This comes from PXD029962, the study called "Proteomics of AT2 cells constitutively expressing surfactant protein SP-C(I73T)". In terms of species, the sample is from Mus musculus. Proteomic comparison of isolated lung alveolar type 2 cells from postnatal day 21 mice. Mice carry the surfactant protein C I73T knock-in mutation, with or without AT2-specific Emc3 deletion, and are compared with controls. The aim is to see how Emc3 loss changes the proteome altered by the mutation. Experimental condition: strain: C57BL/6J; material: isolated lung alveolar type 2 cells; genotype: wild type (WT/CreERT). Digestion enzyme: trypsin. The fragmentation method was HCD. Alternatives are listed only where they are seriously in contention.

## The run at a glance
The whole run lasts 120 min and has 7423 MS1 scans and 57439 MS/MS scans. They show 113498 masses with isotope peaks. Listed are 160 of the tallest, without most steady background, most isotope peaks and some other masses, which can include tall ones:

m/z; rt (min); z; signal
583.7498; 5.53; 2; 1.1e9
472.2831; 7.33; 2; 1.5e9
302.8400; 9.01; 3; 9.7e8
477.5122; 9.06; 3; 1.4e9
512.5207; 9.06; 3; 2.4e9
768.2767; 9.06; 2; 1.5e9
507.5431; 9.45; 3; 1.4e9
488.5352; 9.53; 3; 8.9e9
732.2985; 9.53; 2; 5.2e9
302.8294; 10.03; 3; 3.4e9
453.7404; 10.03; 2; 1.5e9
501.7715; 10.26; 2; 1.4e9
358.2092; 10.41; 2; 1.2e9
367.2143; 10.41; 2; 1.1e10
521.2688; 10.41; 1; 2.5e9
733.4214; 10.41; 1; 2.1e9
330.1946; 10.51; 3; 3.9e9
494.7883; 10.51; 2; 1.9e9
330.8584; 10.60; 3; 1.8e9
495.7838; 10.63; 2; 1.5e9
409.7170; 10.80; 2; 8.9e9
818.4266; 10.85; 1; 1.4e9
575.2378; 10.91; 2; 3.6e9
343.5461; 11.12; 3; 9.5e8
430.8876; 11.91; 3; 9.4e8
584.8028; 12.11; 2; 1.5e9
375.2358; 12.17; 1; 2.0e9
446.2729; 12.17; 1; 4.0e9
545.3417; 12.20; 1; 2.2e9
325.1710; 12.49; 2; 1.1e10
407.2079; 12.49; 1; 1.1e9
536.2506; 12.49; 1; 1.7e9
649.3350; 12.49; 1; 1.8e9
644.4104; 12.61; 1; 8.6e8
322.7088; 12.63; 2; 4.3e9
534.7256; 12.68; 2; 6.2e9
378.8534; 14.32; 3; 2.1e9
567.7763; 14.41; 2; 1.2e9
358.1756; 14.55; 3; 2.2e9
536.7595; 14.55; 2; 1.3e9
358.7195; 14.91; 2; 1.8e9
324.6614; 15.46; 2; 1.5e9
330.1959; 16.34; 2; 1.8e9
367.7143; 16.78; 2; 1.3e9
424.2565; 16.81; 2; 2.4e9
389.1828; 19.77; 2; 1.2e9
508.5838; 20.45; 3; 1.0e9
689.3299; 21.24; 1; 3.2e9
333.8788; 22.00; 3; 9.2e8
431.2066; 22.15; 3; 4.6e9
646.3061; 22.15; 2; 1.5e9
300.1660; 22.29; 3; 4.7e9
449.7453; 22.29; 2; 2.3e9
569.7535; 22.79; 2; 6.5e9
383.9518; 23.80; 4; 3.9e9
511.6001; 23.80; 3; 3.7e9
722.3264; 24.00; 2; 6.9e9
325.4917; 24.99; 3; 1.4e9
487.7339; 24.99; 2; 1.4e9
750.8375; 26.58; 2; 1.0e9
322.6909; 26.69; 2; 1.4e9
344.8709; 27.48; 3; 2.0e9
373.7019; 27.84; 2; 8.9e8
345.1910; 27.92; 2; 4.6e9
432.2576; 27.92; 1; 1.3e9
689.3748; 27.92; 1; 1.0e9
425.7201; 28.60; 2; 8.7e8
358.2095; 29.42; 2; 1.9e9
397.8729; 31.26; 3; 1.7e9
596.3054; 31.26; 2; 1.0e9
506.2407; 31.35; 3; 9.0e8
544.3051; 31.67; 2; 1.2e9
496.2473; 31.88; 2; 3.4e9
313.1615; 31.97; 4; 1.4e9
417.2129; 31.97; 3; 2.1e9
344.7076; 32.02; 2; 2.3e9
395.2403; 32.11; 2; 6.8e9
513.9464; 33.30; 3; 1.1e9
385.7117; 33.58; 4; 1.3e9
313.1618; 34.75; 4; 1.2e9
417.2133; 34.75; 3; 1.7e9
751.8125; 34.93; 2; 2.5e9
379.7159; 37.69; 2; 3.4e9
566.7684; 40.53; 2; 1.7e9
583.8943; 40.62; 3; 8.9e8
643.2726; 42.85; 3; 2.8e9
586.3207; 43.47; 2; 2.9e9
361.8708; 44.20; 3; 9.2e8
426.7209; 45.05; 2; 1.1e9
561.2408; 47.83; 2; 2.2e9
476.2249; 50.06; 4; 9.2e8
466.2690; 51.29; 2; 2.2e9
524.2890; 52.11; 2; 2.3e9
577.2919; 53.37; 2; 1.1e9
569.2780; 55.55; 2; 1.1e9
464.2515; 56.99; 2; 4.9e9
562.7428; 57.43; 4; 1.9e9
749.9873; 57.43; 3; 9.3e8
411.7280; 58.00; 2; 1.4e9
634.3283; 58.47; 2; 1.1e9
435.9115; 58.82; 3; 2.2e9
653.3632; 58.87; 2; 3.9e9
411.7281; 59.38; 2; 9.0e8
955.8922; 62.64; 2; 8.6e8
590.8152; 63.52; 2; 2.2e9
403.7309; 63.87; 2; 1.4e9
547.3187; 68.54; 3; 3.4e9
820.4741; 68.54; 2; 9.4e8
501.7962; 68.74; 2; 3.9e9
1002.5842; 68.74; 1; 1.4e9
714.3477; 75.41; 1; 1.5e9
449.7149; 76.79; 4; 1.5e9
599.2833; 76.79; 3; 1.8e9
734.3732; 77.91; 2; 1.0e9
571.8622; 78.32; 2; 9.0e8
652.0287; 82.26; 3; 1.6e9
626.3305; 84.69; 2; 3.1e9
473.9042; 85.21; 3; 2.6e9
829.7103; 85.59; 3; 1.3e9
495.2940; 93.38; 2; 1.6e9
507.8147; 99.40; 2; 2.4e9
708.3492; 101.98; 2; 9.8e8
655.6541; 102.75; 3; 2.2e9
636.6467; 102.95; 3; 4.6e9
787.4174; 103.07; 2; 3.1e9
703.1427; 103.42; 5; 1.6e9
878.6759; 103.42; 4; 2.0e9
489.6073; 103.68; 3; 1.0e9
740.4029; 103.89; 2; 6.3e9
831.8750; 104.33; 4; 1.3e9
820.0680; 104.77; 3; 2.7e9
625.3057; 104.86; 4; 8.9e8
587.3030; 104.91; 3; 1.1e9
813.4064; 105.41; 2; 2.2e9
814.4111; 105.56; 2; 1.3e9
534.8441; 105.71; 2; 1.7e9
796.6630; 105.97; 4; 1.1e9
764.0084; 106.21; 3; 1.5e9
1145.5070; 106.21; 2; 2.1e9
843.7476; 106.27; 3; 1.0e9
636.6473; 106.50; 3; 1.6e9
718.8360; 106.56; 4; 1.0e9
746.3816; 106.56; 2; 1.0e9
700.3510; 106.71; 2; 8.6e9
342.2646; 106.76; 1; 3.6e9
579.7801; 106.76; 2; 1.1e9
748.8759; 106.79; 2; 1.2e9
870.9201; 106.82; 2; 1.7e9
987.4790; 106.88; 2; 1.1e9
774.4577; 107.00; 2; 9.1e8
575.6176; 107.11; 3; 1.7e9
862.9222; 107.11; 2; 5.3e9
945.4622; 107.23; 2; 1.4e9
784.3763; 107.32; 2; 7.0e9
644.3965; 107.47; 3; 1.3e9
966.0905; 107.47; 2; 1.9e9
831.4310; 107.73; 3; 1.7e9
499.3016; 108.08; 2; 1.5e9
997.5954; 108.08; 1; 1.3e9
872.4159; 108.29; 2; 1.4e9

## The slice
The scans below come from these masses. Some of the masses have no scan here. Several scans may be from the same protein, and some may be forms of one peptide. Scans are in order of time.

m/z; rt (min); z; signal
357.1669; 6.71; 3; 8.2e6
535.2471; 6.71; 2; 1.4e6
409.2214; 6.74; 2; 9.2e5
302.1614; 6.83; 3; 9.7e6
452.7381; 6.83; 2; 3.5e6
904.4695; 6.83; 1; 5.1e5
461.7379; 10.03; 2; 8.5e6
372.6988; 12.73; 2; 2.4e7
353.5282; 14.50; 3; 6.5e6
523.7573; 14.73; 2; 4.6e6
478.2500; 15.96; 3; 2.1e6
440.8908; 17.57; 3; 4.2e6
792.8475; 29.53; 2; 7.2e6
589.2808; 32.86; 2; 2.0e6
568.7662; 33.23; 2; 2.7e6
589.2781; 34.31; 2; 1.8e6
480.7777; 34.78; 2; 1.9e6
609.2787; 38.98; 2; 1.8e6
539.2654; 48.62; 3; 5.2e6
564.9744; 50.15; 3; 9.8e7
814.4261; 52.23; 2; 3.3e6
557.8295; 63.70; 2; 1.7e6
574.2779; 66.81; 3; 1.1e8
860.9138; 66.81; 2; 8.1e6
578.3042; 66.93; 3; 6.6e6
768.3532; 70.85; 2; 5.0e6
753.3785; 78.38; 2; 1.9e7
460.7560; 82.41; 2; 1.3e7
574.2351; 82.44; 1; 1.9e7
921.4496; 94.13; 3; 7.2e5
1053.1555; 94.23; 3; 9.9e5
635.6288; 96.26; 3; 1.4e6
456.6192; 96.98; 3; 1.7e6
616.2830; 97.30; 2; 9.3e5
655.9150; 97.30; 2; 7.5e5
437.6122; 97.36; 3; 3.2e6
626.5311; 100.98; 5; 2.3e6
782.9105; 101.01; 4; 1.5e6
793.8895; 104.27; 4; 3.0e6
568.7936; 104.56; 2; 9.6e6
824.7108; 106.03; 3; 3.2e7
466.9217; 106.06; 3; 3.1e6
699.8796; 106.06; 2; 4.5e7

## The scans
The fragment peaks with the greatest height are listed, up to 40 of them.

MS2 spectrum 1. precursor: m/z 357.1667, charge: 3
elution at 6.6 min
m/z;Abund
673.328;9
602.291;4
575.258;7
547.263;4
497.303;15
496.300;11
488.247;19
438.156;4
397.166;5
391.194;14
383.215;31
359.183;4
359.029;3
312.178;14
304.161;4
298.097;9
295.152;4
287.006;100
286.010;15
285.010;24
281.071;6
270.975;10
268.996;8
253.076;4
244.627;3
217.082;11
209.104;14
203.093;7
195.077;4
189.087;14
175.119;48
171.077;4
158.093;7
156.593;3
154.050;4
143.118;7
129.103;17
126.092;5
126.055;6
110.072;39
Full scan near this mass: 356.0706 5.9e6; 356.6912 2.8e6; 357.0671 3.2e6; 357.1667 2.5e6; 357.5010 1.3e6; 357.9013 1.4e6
Rank 1: VC[Carbamidomethyl]HANPSER
Confidence: 99%
Annotated peaks:
  175.12 y1
  304.16 y2
  391.19 y3
  488.25 y4
  244.63 y4(2+)
  602.29 y5
  673.33 y6
  397.17 b3
  158.09 y1-NH3
  110.07 Imm-H

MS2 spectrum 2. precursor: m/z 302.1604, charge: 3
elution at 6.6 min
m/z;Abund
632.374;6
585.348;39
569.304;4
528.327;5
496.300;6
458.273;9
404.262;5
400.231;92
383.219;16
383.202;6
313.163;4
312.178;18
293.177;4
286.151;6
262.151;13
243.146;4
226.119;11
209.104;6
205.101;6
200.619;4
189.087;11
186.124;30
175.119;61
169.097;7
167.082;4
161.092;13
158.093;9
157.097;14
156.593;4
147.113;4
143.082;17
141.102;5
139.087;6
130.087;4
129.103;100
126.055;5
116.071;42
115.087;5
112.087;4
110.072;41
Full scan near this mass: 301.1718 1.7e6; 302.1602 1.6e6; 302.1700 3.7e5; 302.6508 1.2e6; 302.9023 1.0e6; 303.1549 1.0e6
Rank 1: STMGKPQR
Confidence: 99%
Annotated peaks:
  175.12 y1
  400.23 y3
  200.62 y3(2+)
  528.33 y4
  585.35 y5
  293.18 y5(2+)
  189.09 b2
  158.09 y1-NH3
  286.15 y2-NH3
  383.20 y3-NH3
  161.09 a2
  112.09 Imm-R-NH3

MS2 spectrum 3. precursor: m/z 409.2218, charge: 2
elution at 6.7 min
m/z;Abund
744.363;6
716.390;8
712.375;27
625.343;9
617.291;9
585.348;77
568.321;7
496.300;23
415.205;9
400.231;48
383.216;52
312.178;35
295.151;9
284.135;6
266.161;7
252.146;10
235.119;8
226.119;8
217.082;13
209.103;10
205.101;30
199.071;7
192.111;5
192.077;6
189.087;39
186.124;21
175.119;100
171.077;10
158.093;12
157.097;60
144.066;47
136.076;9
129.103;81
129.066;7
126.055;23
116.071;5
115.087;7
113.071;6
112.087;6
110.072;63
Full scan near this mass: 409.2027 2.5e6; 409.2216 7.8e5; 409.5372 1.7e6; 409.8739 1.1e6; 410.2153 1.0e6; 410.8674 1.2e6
Relative to scan 2, this peptide measures about 87.03 Da lighter. Recurring here: that scan's y1, y3 and y5.
Rank 1: TMGKPQR
Confidence: 95%
Annotated peaks:
  175.12 y1
  400.23 y3
  585.35 y5
  716.39 y6
  158.09 y1-NH3
  568.32 y5-NH3
  205.10 a2
  112.09 Imm-R-NH3

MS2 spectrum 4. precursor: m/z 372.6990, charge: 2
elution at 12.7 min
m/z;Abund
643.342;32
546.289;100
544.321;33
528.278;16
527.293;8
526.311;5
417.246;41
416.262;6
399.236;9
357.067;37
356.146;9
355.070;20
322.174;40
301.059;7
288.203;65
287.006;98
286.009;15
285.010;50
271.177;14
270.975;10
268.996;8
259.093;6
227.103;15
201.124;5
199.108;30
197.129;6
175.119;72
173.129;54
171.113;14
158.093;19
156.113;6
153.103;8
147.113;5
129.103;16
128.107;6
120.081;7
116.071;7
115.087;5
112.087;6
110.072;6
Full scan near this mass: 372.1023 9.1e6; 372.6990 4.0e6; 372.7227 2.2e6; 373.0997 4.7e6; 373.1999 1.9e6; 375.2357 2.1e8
Rank 1: TPPGSASK
Confidence: 50%
Annotated peaks:
  147.11 y1
  546.29 y6
  643.34 y7
  322.17 y7(2+)
  199.11 b2
  129.10 y1-H2O
  528.28 y6-H2O
  171.11 a2

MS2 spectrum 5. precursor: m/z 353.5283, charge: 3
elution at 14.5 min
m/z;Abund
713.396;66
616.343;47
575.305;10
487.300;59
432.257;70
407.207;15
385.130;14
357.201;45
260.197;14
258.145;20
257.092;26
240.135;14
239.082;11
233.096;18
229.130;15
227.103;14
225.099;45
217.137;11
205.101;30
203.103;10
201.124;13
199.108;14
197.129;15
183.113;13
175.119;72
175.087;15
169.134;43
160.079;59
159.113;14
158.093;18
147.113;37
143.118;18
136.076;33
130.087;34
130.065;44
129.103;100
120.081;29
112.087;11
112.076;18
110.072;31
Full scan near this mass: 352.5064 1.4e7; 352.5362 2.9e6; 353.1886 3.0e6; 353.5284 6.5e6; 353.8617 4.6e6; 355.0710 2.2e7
Rank 1: LMTPEKRPS
Confidence: 85%
Annotated peaks:
  203.10 y2
  487.30 y4
  616.34 y5
  713.40 y6
  357.20 y6(2+)
  217.14 a2
  112.09 Imm-R-NH3

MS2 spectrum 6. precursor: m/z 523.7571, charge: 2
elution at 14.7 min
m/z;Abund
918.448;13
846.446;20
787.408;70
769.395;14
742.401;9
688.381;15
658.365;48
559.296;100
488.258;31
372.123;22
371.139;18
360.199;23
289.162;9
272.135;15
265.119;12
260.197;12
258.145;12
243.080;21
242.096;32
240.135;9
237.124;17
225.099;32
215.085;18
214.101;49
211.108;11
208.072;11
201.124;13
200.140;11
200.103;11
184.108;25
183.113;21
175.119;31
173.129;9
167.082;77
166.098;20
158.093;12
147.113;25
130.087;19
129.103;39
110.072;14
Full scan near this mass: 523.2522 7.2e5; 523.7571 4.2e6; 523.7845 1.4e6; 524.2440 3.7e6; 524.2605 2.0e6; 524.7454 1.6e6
Rank 1: QMEVAQANR
Confidence: 99%
Annotated peaks:
  175.12 y1
  289.16 y2
  360.20 y3
  488.26 y4
  559.30 y5
  658.37 y6
  787.41 y7
  918.45 y8
  158.09 y1-NH3
  272.14 y2-NH3
  769.40 y7-H2O
  242.10 b2-H2O
  243.08 b2-NH3
  371.14 b3-H2O
  372.12 b3-NH3
  200.10 AQ internal

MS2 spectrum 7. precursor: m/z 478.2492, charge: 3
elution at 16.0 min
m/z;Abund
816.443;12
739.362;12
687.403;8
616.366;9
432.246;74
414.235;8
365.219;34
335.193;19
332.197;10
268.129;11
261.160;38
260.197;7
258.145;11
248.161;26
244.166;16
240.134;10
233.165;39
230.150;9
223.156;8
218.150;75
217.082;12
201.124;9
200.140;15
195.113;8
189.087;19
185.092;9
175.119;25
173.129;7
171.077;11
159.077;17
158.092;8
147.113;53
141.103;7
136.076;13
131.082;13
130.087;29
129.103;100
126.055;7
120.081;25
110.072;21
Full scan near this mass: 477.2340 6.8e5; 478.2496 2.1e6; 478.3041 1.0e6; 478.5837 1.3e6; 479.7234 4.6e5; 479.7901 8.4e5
Rank 1: TGNSEKEAALPSTK
Confidence: 99%
Annotated peaks:
  147.11 y1
  248.16 y2
  335.19 y3
  432.25 y4
  616.37 y6
  687.40 y7
  816.44 y8
  159.08 b2
  129.10 y1-H2O
  130.09 y1-NH3
  230.15 y2-H2O
  414.24 y4-H2O
  131.08 a2

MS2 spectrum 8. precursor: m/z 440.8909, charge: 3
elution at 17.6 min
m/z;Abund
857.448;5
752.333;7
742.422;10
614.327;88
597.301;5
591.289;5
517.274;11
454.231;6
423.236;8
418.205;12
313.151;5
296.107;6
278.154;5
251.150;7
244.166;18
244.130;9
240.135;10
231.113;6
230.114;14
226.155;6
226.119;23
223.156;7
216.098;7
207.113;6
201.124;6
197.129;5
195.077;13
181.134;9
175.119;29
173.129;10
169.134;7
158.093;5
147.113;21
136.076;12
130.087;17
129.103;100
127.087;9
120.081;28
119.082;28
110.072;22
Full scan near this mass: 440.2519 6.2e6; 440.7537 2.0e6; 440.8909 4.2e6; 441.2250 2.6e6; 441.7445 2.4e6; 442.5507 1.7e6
Rank 1: TQFSDKPVQDR
Confidence: 99%
Annotated peaks:
  175.12 y1
  418.21 y3
  517.27 y4
  614.33 y5
  742.42 y6
  857.45 y7
  230.11 b2
  158.09 y1-NH3
  597.30 y5-NH3
  120.08 Imm-F

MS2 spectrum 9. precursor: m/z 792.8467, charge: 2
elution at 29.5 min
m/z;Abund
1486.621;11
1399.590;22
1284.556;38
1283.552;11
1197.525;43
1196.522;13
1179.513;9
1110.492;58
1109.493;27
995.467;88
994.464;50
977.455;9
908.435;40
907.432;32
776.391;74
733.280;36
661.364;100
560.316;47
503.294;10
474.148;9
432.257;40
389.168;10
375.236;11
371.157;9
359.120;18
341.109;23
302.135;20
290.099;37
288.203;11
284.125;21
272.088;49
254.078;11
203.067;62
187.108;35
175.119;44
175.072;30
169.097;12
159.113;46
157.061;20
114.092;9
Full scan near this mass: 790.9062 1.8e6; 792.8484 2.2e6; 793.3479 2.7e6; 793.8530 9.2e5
Rank 1: VSDSSDSMDTGAGSIR
Confidence: 99%
Annotated peaks:
  175.12 y1
  288.20 y2
  375.24 y3
  432.26 y4
  503.29 y5
  560.32 y6
  661.36 y7
  776.39 y8
  907.43 y9
  994.46 y10
  1109.49 y11
  1196.52 y12
  1283.55 y13
  187.11 b2
  302.14 b3
  389.17 b4
  169.10 b2-H2O
  284.13 b3-H2O
  371.16 b4-H2O
  159.11 a2
  157.06 SS-H2O internal
  175.07 SS internal
  203.07 SD internal
  272.09 SDS-H2O internal
  290.10 SDS internal

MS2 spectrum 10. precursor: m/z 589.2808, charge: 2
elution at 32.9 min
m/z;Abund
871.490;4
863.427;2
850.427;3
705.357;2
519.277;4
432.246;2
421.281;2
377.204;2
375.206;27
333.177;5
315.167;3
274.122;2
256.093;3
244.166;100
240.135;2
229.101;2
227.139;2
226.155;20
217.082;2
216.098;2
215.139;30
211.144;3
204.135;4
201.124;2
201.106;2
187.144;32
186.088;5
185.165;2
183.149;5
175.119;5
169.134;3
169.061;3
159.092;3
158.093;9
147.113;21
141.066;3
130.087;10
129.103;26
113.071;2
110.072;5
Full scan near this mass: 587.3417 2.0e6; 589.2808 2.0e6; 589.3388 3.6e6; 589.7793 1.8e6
Rank 1: NAEGTWSVE[Carbamidomethyl]K
Confidence: 75%
Annotated peaks:
  147.11 y1
  333.18 y2
  432.25 y3
  519.28 y4
  705.36 y5
  863.43 y7
  186.09 b2
  129.10 y1-H2O
  130.09 y1-NH3
  315.17 y2-H2O
  169.06 b2-NH3
  158.09 a2
  159.09 Imm-W

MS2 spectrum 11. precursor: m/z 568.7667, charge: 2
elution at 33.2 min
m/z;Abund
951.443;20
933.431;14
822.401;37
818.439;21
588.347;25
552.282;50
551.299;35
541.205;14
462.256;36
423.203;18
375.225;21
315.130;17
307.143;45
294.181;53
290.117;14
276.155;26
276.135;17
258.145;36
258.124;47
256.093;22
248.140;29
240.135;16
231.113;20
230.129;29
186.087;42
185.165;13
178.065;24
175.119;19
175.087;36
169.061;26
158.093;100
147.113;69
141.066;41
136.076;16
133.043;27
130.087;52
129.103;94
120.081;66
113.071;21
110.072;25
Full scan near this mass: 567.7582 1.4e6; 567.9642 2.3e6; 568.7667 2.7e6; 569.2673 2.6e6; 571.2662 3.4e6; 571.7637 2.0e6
Rank 1: NAEGTW[Oxidation]SVEK
Confidence: 70%
Annotated peaks:
  147.11 y1
  276.16 y2
  375.23 y3
  462.26 y4
  822.40 y7
  951.44 y8
  186.09 b2
  315.13 b3
  129.10 y1-H2O
  130.09 y1-NH3
  258.15 y2-H2O
  933.43 y8-H2O
  169.06 b2-NH3
  158.09 a2

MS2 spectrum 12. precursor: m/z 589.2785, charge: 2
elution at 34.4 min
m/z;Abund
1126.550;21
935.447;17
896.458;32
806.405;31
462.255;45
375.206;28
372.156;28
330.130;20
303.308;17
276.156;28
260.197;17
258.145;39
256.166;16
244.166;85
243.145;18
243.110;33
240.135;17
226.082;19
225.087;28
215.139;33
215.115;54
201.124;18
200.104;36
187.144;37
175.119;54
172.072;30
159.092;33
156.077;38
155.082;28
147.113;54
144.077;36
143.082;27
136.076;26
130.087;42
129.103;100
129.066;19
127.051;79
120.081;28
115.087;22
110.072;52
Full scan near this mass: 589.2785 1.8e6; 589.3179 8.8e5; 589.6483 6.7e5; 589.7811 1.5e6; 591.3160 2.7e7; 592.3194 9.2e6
Rank 1: [Carbamidomethyl]-NAEGTWSVEK
Confidence: 90%
Annotated peaks:
  147.11 y1
  276.16 y2
  462.26 y4
  806.41 y7
  935.45 y8
  172.07 b1
  243.11 b2
  372.16 b3
  129.10 y1-H2O
  130.09 y1-NH3
  258.15 y2-H2O
  226.08 b2-NH3
  144.08 a1
  215.12 a2
  159.09 Imm-W

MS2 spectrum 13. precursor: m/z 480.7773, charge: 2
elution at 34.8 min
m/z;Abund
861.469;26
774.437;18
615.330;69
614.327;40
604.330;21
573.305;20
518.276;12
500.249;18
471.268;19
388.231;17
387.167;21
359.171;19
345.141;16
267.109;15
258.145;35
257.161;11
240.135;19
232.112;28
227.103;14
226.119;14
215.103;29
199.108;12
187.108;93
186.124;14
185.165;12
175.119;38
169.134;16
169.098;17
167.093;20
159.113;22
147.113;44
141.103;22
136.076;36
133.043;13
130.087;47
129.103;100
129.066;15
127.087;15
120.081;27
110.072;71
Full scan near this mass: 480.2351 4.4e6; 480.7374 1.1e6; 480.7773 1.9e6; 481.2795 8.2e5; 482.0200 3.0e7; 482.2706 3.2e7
Rank 1: VSGLSEQLK
Confidence: 85%
Annotated peaks:
  147.11 y1
  604.33 y5
  774.44 y7
  861.47 y8
  187.11 b2
  129.10 y1-H2O
  130.09 y1-NH3
  169.10 b2-H2O
  226.12 b3-H2O
  159.11 a2
  240.14 SGL-H2O internal
  258.15 SGL internal
  345.14 SEQ internal

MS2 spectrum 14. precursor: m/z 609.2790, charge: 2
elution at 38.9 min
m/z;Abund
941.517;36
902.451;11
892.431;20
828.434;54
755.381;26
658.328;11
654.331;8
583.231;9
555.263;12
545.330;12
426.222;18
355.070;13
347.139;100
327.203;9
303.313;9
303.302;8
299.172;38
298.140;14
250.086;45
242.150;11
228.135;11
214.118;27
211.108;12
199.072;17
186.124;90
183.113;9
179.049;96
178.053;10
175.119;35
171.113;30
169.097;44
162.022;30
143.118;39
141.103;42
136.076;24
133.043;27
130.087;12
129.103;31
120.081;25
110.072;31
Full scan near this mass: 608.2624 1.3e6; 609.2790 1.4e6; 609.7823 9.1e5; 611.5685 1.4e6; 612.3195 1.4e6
Rank 1: GLQVEGSEAPAC[Carbamidomethyl]
Confidence: 90%
Annotated peaks:
  179.05 y1
  250.09 y2
  347.14 y3
  171.11 b2
  299.17 b3
  143.12 a2
  298.14 EAP internal
  133.04 Imm-C(cam)

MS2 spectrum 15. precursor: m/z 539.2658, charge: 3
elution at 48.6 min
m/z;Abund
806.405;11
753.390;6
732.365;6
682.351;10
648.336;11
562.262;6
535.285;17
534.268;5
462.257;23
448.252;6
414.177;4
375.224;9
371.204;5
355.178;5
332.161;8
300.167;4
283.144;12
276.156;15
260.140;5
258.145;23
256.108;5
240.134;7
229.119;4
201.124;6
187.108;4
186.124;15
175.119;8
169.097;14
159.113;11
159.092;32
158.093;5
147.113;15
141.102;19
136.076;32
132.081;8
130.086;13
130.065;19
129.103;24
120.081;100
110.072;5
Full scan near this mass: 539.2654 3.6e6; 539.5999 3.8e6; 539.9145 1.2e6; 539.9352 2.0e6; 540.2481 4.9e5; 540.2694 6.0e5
Rank 1: [Carbamidomethyl]-FYKNAEGTWSVEK
Confidence: 40%
Also possible: FYK[Carbamidomethyl]NAEGTWSVEK, 30%
Annotated peaks under the best match:
  147.11 y1
  276.16 y2
  375.22 y3
  462.26 y4
  648.34 y5
  806.41 y7
  129.10 y1-H2O
  130.09 y1-NH3
  258.15 y2-H2O
  159.11 SV-CO internal
  169.10 SV-H2O internal
  187.11 SV internal
  201.12 VE-CO internal
  229.12 VE internal
  120.08 Imm-F
  136.08 Imm-Y
  159.09 Imm-W

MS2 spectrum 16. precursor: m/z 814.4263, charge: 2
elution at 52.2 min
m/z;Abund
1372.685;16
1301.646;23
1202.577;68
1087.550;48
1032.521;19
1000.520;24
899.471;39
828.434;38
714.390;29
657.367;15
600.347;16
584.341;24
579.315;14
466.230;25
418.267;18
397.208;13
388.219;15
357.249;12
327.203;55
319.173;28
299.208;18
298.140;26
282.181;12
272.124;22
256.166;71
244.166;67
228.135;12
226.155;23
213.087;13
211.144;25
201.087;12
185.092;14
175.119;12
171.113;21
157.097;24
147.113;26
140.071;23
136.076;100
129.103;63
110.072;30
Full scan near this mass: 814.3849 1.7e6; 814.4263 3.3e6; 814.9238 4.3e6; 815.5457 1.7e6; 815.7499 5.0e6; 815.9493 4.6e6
Rank 1: GVVAVDSTANGGPALGSR
Confidence: 99%
Annotated peaks:
  175.12 y1
  319.17 y3
  600.35 y6
  657.37 y7
  714.39 y8
  828.43 y9
  899.47 y10
  1000.52 y11
  1087.55 y12
  1202.58 y13
  1301.65 y14
  1372.69 y15
  157.10 b2
  256.17 b3
  327.20 b4
  129.10 a2
  299.21 a4
  171.11 VA internal
  282.18 PAL internal
Probably mixed in: EAAYAPPASGNQNHPGMYPVSGPK (3+, m/z 814.05): y1 147.11, b2 201.09, y2 244.17, b3 272.12, y4 388.22, y6 584.34, y10 1032.52

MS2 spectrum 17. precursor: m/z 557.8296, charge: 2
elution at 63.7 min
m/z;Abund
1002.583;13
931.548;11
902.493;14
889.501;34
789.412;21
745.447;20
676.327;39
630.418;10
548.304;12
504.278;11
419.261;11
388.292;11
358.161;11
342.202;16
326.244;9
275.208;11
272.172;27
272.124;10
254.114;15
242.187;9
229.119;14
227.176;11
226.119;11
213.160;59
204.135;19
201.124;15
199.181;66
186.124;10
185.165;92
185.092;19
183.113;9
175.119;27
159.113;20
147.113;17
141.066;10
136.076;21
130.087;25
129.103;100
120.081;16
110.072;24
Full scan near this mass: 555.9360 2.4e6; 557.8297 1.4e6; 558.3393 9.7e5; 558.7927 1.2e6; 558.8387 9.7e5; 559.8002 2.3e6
Rank 1: VILIGDSNVGK
Confidence: 95%
Annotated peaks:
  147.11 y1
  204.14 y2
  504.28 y5
  676.33 y7
  789.41 y8
  902.49 y9
  213.16 b2
  326.24 b3
  129.10 y1-H2O
  130.09 y1-NH3
  186.12 y2-H2O
  185.17 a2

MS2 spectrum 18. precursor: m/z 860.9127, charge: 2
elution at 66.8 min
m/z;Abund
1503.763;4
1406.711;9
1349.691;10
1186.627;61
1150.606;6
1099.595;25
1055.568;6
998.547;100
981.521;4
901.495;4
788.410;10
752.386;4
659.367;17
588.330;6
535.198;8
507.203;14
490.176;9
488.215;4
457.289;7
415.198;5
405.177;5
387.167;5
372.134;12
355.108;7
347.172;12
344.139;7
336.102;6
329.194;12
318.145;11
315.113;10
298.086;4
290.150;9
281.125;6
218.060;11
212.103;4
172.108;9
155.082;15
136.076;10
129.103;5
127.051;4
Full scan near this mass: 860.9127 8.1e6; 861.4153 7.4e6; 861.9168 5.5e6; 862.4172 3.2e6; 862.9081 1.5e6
Rank 1: C[Carbamidomethyl]GPGYSTPLEAMKGPR
Confidence: 99%
Annotated peaks:
  329.19 y3
  457.29 y4
  588.33 y5
  659.37 y6
  788.41 y7
  901.50 y8
  998.55 y9
  1099.60 y10
  1186.63 y11
  1349.69 y12
  1406.71 y13
  1503.76 y14
  752.39 y14(2+)
  218.06 b2
  315.11 b3
  372.13 b4
  535.20 b5
  981.52 y9-NH3
  344.14 a4
  507.20 a5
  155.08 GP internal
  212.10 GPG internal
  318.15 PGY internal
  405.18 PGYS internal
  136.08 Imm-Y

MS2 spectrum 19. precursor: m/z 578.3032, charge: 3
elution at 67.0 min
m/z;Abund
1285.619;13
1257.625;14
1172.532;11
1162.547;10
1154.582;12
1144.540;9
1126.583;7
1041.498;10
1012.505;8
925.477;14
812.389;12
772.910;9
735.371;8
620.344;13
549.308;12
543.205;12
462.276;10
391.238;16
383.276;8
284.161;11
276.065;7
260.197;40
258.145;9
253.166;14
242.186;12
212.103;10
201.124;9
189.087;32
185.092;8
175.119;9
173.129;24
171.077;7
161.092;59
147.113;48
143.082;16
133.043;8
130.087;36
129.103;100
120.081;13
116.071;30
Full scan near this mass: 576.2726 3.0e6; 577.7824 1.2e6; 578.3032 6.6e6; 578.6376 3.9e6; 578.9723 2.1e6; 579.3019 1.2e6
Rank 1: TSILRPGGSEDASAMLK
Confidence: 99%
Annotated peaks:
  147.11 y1
  260.20 y2
  391.24 y3
  462.28 y4
  549.31 y5
  620.34 y6
  735.37 y7
  1162.55 y12
  772.91 y15(2+)
  189.09 b2
  129.10 y1-H2O
  130.09 y1-NH3
  242.19 y2-H2O
  1144.54 y12-H2O
  171.08 b2-H2O
  284.16 b3-H2O
  161.09 a2
  173.13 SI-CO internal
  201.12 SI internal
  212.10 PGG internal
  383.28 ILR internal
  543.21 PGGSED internal

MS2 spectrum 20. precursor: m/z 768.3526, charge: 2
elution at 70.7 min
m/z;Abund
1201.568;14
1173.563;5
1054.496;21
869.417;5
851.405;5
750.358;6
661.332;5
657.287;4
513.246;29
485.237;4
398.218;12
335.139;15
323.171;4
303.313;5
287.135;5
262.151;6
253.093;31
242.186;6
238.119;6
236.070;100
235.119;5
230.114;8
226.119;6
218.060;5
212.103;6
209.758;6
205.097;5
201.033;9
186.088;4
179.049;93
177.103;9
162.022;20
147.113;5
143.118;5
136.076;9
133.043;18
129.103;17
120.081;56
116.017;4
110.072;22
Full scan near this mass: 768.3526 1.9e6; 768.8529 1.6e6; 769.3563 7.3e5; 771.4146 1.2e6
Rank 1: FLHDPSATQGFVGC[Carbamidomethyl]
Confidence: 99%
Annotated peaks:
  179.05 y1
  236.07 y2
  335.14 y3
  398.22 b3
  513.25 b4
  869.42 b8
  1054.50 b10
  1201.57 b11
  218.06 y2-H2O
  750.36 b7-H2O
  851.41 b8-H2O
  1173.56 a11
  177.10 GF-CO internal
  186.09 QG internal
  205.10 GF internal
  212.10 TQ-H2O internal
  230.11 TQ internal
  253.09 HD internal
  287.14 TQG internal
  485.24 PSATQ internal
  110.07 Imm-H
  120.08 Imm-F
  133.04 Imm-C(cam)

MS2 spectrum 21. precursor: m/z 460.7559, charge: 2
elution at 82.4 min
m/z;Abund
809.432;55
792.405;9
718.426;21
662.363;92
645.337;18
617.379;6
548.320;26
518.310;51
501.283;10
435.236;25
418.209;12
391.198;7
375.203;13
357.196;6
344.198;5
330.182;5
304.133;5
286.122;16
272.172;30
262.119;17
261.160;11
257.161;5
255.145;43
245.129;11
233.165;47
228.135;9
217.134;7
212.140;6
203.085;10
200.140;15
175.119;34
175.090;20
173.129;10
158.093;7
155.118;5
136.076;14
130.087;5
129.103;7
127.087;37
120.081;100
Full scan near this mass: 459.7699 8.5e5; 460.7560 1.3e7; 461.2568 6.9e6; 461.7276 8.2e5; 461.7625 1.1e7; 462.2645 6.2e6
Rank 1: AMTVPFVR
Confidence: 98%
Annotated peaks:
  175.12 y1
  518.31 y4
  617.38 y5
  718.43 y6
  203.09 b2
  304.13 b3
  158.09 y1-NH3
  257.16 y2-NH3
  501.28 y4-NH3
  286.12 b3-H2O
  175.09 a2
  344.20 VPF internal
  120.08 Imm-F

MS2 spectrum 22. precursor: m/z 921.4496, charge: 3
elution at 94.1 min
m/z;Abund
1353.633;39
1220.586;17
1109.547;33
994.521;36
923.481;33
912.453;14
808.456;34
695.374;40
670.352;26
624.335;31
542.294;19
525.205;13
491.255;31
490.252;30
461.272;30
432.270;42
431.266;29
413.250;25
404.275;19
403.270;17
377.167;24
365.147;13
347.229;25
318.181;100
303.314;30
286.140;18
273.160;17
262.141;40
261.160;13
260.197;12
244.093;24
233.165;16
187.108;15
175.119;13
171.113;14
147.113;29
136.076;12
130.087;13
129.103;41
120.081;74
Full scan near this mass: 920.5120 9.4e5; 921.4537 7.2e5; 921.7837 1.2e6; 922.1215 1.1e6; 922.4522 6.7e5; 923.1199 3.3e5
Rank 1: KGQVEQQNNGLDVDQDADIAYNSLK
Confidence: 99%
Annotated peaks:
  147.11 y1
  260.20 y2
  347.23 y3
  461.27 y4
  624.34 y5
  695.37 y6
  808.46 y7
  923.48 y8
  994.52 y9
  1109.55 y10
  413.25 b4
  542.29 b5
  670.35 b6
  912.45 b8
  129.10 y1-H2O
  130.09 y1-NH3
  1220.59 y11-NH3
  286.14 GLD internal
  365.15 YNS internal
  136.08 Imm-Y

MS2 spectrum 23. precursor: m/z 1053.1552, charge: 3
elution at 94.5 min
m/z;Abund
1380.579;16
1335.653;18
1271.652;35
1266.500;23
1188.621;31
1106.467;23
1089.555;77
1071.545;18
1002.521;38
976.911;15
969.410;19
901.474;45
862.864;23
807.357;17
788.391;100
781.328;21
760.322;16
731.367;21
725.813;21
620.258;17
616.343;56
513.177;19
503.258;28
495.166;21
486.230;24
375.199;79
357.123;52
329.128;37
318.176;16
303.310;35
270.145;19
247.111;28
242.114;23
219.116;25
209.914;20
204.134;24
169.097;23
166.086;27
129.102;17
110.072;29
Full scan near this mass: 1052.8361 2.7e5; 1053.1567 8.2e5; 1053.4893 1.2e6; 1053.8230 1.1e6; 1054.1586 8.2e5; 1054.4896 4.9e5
Rank 1: C[Carbamidomethyl]N[Ammonia-loss]VSSLHTSHC[Carbamidomethyl]LASGEVM[Oxidation]VSTLGDLQGNGK
Confidence: 75%
Annotated peaks:
  204.13 y2
  318.18 y3
  375.20 y4
  503.26 y5
  616.34 y6
  731.37 y7
  788.39 y8
  901.47 y9
  1002.52 y10
  1089.56 y11
  1188.62 y12
  1335.65 y13
  357.12 b3
  781.33 b7
  969.41 b9
  1106.47 b10
  1266.50 b11
  725.81 b13(2+)
  129.10 y1-H2O
  486.23 y5-NH3
  1071.55 y11-H2O
  1271.65 y13-CH4SO
  513.18 b5-H2O
  760.32 b14-H2O(2+)
  329.13 a3
  219.12 VM[Oxidation]-CO internal
  247.11 VM[Oxidation] internal
  110.07 Imm-H

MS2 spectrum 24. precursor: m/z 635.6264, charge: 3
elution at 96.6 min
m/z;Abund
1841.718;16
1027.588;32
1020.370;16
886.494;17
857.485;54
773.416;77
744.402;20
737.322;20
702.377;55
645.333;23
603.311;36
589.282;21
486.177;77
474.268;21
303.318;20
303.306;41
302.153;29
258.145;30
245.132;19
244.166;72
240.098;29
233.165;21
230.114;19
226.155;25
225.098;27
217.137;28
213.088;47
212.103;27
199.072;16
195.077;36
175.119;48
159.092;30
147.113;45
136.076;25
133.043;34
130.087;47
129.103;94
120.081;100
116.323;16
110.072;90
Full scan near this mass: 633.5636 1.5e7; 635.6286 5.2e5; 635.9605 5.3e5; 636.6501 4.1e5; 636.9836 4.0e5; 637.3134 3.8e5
Rank 1: HSM[Oxidation]NPFC[Carbamidomethyl]EIAVEEAVR
Confidence: 99%
Annotated peaks:
  175.12 y1
  474.27 y4
  603.31 y5
  702.38 y6
  773.42 y7
  886.49 y8
  225.10 b2
  486.18 b4
  110.07 Imm-H
  120.08 Imm-F
  133.04 Imm-C(cam)

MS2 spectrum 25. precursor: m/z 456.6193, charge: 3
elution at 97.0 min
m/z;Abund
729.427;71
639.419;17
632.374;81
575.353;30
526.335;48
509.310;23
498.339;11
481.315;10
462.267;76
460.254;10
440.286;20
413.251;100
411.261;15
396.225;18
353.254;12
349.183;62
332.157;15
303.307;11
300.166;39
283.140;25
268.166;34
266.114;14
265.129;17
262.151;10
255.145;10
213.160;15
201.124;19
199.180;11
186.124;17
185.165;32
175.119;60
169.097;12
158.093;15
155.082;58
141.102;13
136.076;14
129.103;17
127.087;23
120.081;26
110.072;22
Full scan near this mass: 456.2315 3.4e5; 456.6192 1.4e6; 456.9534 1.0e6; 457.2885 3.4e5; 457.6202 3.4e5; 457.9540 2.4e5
Rank 1: NK[Carbamidomethyl]LILPGLISSR
Confidence: 35%
Also possible: [Carbamidomethyl]-NKLILPGLISSR, 35%
Annotated peaks under the best match:
  175.12 y1
  262.15 y2
  349.18 y3
  462.27 y4
  575.35 y5
  632.37 y6
  729.43 y7
  300.17 b2
  413.25 b3
  526.34 b4
  639.42 b5
  158.09 y1-NH3
  332.16 y3-NH3
  283.14 b2-NH3
  396.23 b3-NH3
  509.31 b4-NH3
  498.34 a4
  127.09 PG-CO internal
  155.08 PG internal
  201.12 IS internal
  268.17 LPG internal

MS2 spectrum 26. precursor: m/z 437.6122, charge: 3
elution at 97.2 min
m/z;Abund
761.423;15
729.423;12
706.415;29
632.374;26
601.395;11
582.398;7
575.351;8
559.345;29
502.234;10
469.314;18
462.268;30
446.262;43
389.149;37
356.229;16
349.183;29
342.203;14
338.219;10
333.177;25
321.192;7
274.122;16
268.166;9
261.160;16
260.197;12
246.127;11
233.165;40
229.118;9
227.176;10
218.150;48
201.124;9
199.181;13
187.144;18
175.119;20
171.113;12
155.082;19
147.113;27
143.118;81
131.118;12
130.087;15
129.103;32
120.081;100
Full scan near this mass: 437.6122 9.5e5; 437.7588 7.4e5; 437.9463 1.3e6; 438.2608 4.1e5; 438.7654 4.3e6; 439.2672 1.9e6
Rank 1: NKLILPGLISSR
Confidence: 99%
Annotated peaks:
  175.12 y1
  349.18 y3
  462.27 y4
  575.35 y5
  632.37 y6
  729.42 y7
  356.23 b3
  469.31 b4
  582.40 b5
  338.22 b3-H2O

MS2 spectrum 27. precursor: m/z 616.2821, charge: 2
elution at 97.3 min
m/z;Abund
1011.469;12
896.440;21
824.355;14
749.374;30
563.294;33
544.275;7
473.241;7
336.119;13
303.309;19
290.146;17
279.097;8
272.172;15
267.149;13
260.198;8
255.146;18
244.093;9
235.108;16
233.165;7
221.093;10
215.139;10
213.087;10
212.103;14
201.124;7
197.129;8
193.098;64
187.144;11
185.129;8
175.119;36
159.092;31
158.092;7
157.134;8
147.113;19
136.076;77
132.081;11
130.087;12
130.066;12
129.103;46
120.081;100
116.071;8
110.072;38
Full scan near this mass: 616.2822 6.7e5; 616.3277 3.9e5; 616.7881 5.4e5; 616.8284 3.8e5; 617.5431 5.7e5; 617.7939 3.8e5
Rank 1: GYDFWYQPR
Confidence: 99%
Annotated peaks:
  175.12 y1
  272.17 y2
  563.29 y4
  749.37 y5
  896.44 y6
  1011.47 y7
  221.09 b2
  336.12 b3
  158.09 y1-NH3
  255.15 y2-NH3
  193.10 a2
  279.10 YD internal
  120.08 Imm-F
  136.08 Imm-Y
  159.09 Imm-W

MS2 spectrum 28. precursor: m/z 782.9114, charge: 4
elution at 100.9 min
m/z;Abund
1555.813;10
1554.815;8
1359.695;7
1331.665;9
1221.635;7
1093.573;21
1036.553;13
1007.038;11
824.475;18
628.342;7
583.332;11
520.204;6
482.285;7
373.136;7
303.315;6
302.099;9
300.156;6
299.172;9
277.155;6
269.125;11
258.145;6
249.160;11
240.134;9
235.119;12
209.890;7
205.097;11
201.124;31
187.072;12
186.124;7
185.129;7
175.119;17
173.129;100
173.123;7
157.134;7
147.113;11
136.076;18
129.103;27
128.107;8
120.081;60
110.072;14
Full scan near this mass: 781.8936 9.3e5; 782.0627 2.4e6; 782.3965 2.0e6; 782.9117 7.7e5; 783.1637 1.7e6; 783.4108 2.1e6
Rank 1: SIFGEDALANVSIEKPVHQGPDAAVTGHIR
Confidence: 90%
Annotated peaks:
  175.12 y1
  482.29 y4
  583.33 y5
  824.48 y8
  1036.55 y10
  1093.57 y11
  1221.64 y12
  1554.82 y15
  201.12 b2
  173.13 a2
  157.13 AL-CO internal
  185.13 AL internal
  187.07 GE internal
  205.10 FG internal
  240.13 EK-H2O internal
  258.15 EK internal
  299.17 LAN internal
  300.16 DAL internal
  302.10 GED internal
  373.14 GEDA internal
  110.07 Imm-H
  120.08 Imm-F
  1555.81 y15 isotope

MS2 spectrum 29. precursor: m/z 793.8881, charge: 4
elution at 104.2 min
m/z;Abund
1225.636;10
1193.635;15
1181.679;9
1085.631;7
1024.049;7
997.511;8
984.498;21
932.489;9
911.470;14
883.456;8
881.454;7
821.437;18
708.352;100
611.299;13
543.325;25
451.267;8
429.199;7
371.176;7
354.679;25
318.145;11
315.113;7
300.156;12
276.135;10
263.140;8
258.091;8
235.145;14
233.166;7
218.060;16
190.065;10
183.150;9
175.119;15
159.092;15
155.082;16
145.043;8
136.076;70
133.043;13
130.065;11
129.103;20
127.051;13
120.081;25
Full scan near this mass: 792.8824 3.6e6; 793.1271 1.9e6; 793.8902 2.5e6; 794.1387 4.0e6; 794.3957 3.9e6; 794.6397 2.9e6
Rank 1: C[Carbamidomethyl]GPGYSTPLEAM[Oxidation]KGPREEIVYLPC[Carbamidomethyl]IYR
Confidence: 90%
Annotated peaks:
  175.12 y1
  451.27 y3
  611.30 y4
  708.35 y5
  354.68 y5(2+)
  821.44 y6
  984.50 y7
  1225.64 y20(2+)
  218.06 b2
  315.11 b3
  1193.64 y20-CH4SO(2+)
  133.04 a1
  190.07 a2
  155.08 GP internal
  235.15 VY-CO internal
  258.09 PC[Carbamidomethyl] internal
  263.14 VY internal
  318.15 PGY internal
  371.18 LPC[Carbamidomethyl] internal
  136.08 Imm-Y

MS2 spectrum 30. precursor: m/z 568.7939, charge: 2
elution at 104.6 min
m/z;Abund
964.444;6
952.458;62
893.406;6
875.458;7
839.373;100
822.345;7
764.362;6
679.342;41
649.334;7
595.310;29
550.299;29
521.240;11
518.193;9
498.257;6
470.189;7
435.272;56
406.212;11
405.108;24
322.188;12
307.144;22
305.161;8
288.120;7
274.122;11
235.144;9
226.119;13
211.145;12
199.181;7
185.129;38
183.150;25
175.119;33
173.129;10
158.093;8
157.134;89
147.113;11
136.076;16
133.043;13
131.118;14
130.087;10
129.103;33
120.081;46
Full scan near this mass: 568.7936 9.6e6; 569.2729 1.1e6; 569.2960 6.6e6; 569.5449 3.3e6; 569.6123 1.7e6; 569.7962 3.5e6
Rank 1: ALLC[Carbamidomethyl]EDLFR
Confidence: 99%
Annotated peaks:
  175.12 y1
  322.19 y2
  435.27 y3
  550.30 y4
  679.34 y5
  839.37 y6
  952.46 y7
  185.13 b2
  158.09 y1-NH3
  305.16 y2-NH3
  822.35 y6-NH3
  157.13 a2
  274.12 LC[Carbamidomethyl] internal
  405.11 C[Carbamidomethyl]ED internal
  518.19 LC[Carbamidomethyl]ED internal
  120.08 Imm-F
  133.04 Imm-C(cam)

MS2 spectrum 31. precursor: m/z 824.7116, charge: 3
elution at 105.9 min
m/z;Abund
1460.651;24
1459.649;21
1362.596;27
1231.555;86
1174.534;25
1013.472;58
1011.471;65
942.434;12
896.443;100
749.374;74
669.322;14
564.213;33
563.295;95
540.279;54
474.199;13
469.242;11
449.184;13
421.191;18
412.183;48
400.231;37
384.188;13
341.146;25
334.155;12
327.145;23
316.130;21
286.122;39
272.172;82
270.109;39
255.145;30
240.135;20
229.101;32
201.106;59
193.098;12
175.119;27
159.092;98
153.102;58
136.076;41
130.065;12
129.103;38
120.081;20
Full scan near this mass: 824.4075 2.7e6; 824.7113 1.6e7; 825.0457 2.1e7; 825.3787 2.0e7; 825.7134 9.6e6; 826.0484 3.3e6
Relative to scan 27, this peptide measures about 1240.56 Da heavier. The peaks in common include scan 27's y1, y2, y4, y5, y6 and y7.
Rank 1: GTWEKPGDAAPMGYDFWYQPR
Confidence: 99%
Annotated peaks:
  175.12 y1
  272.17 y2
  400.23 y3
  563.30 y4
  749.37 y5
  896.44 y6
  1011.47 y7
  1174.53 y8
  1231.56 y9
  1362.60 y10
  1459.65 y11
  474.20 b4
  942.43 b9
  1013.47 b10
  255.15 y2-NH3
  327.15 b3-H2O
  201.11 PM-CO internal
  229.10 PM internal
  240.14 AAP internal
  270.11 PGD internal
  286.12 PMG internal
  316.13 WE internal
  334.16 FW internal
  341.15 PGDA internal
  412.18 PGDAA internal
  449.18 DFW internal
  564.21 PMGYD internal
  120.08 Imm-F
  136.08 Imm-Y
  159.09 Imm-W
  1460.65 y11 isotope

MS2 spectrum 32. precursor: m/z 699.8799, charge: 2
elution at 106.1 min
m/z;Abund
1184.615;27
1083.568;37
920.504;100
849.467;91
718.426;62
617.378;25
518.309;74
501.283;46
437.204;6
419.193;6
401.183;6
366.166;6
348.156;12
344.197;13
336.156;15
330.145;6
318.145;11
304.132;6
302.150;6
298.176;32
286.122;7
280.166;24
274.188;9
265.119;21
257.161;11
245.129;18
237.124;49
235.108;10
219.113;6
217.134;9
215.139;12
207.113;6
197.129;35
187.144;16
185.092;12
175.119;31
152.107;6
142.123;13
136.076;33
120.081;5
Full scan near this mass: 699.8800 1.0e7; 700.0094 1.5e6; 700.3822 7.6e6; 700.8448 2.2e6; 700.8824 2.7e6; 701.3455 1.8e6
Relative to scan 21, the neutral mass is about 478.25 Da heavier. The peaks in common include that scan's y1, y4, y5 and y6.
Rank 1: LTTYAMTVPFVR
Confidence: 99%
Annotated peaks:
  175.12 y1
  274.19 y2
  518.31 y4
  617.38 y5
  718.43 y6
  849.47 y7
  920.50 y8
  1083.57 y9
  1184.62 y10
  215.14 b2
  257.16 y2-NH3
  501.28 y4-NH3
  197.13 b2-H2O
  298.18 b3-H2O
  187.14 a2
  207.11 YA-CO internal
  217.13 PF-CO internal
  235.11 YA internal
  237.12 TY-CO internal
  245.13 PF internal
  265.12 TY internal
  286.12 AMT-H2O internal
  304.13 AMT internal
  318.15 TYA-H2O internal
  336.16 TYA internal
  344.20 VPF internal
  348.16 TTY-H2O internal
  366.17 TTY internal
  437.20 TTYA internal
  120.08 Imm-F
  136.08 Imm-Y

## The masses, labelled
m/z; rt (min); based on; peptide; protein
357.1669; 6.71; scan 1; VC[Carbamidomethyl]HANPSER; Copb1
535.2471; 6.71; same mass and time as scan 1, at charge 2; VC[Carbamidomethyl]HANPSER; Copb1
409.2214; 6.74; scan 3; TMGKPQR; Rpl10a
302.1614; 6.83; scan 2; STMGKPQR; Rpl10a
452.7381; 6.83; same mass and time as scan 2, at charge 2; STMGKPQR; Rpl10a
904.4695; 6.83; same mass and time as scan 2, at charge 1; STMGKPQR; Rpl10a
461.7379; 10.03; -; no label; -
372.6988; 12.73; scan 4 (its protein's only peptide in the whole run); TPPGSASK (only a guess); Mapt, if the peptide is right (rests on one peptide)
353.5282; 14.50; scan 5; LMTPEKRPS; Faah
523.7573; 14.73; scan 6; QMEVAQANR; Dctn1
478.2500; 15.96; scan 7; TGNSEKEAALPSTK; Fip1l1
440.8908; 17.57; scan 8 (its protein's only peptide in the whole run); TQFSDKPVQDR; Chid1 (rests on one peptide)
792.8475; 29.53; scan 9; VSDSSDSMDTGAGSIR; Atp5if1
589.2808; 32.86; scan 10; NAEGTWSVE[Carbamidomethyl]K (uncertain); Selenbp1, if the peptide is right
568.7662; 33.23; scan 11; NAEGTW[Oxidation]SVEK (uncertain); Selenbp1, if the peptide is right
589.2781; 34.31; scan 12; [Carbamidomethyl]-NAEGTWSVEK; Selenbp1
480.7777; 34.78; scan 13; VSGLSEQLK; Akap9
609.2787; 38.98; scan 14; GLQVEGSEAPAC[Carbamidomethyl]; Thop1
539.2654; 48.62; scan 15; [Carbamidomethyl]-FYKNAEGTWSVEK (only a guess); Selenbp1, if the peptide is right
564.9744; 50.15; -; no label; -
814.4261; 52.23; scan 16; GVVAVDSTANGGPALGSR; Slc1a5
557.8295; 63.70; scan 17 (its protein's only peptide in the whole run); VILIGDSNVGK; Rab19 (rests on one peptide)
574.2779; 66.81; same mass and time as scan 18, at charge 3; C[Carbamidomethyl]GPGYSTPLEAMKGPR; Selenbp1
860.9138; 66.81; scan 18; C[Carbamidomethyl]GPGYSTPLEAMKGPR; Selenbp1
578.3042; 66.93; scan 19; TSILRPGGSEDASAMLK; Thop1
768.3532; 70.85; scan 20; FLHDPSATQGFVGC[Carbamidomethyl]; Selenbp1 (or a close relative)
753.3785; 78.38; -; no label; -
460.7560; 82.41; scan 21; AMTVPFVR; Hadha
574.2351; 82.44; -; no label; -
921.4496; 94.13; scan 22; KGQVEQQNNGLDVDQDADIAYNSLK; Myo5b
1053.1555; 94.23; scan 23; C[Carbamidomethyl]N[Ammonia-loss]VSSLHTSHC[Carbamidomethyl]LASGEVM[Oxidation]VSTLGDLQGNGK (uncertain); Selenbp1, if the peptide is right
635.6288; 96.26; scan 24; HSM[Oxidation]NPFC[Carbamidomethyl]EIAVEEAVR; Etfb
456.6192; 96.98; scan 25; NK[Carbamidomethyl]LILPGLISSR (only a guess); Selenbp1 (or a close relative), if the peptide is right
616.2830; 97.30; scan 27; GYDFWYQPR; Selenbp1 (or a close relative)
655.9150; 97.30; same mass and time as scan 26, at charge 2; NKLILPGLISSR; Selenbp1 (or a close relative)
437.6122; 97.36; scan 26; NKLILPGLISSR; Selenbp1 (or a close relative)
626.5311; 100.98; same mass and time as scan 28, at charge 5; SIFGEDALANVSIEKPVHQGPDAAVTGHIR; Copb1
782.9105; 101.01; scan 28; SIFGEDALANVSIEKPVHQGPDAAVTGHIR; Copb1
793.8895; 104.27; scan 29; C[Carbamidomethyl]GPGYSTPLEAM[Oxidation]KGPREEIVYLPC[Carbamidomethyl]IYR; Selenbp1
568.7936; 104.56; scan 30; ALLC[Carbamidomethyl]EDLFR; Faah
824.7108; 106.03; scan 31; GTWEKPGDAAPMGYDFWYQPR; Selenbp1
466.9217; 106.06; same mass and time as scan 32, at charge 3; LTTYAMTVPFVR; Hadha
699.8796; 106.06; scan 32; LTTYAMTVPFVR; Hadha

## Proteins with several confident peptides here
- Scans 1 and 28: 2 peptides of Coatomer subunit beta (Copb1, Q9JIF7). These scans cover residues 234-242 and 899-928 of its 953 residues.
- Scans 2 and 3: 2 peptides of Large ribosomal subunit protein uL1 (Rpl10a, P53026). These scans cover residues 208-215 of its 217 residues.
- Scans 5 and 30: 2 peptides of Fatty-acid amide hydrolase 1 (Faah, O08914). These scans cover residues 296-304 and 571-579 of its 579 residues.
- Scans 12, 18, 20, 26, 27, 29 and 31: 7 peptides of Methanethiol oxidase (Selenbp1, P17563). These scans cover residues 8-34, 92-103, 175-195, 255-268 and 280-289 of its 472 residues. 3 of the peptides could also come from a close relative. Scans 10, 11, 15, 23 and 25 may belong here too.
- Scans 14 and 19: 2 peptides of Thimet oligopeptidase (Thop1, Q8C1A5). These scans cover residues 643-659 and 676-687 of its 687 residues.
- Scans 21 and 32: 2 peptides of Trifunctional enzyme subunit alpha, mitochondrial (Hadha, Q8BMS1). These scans cover residues 268-279 of its 763 residues.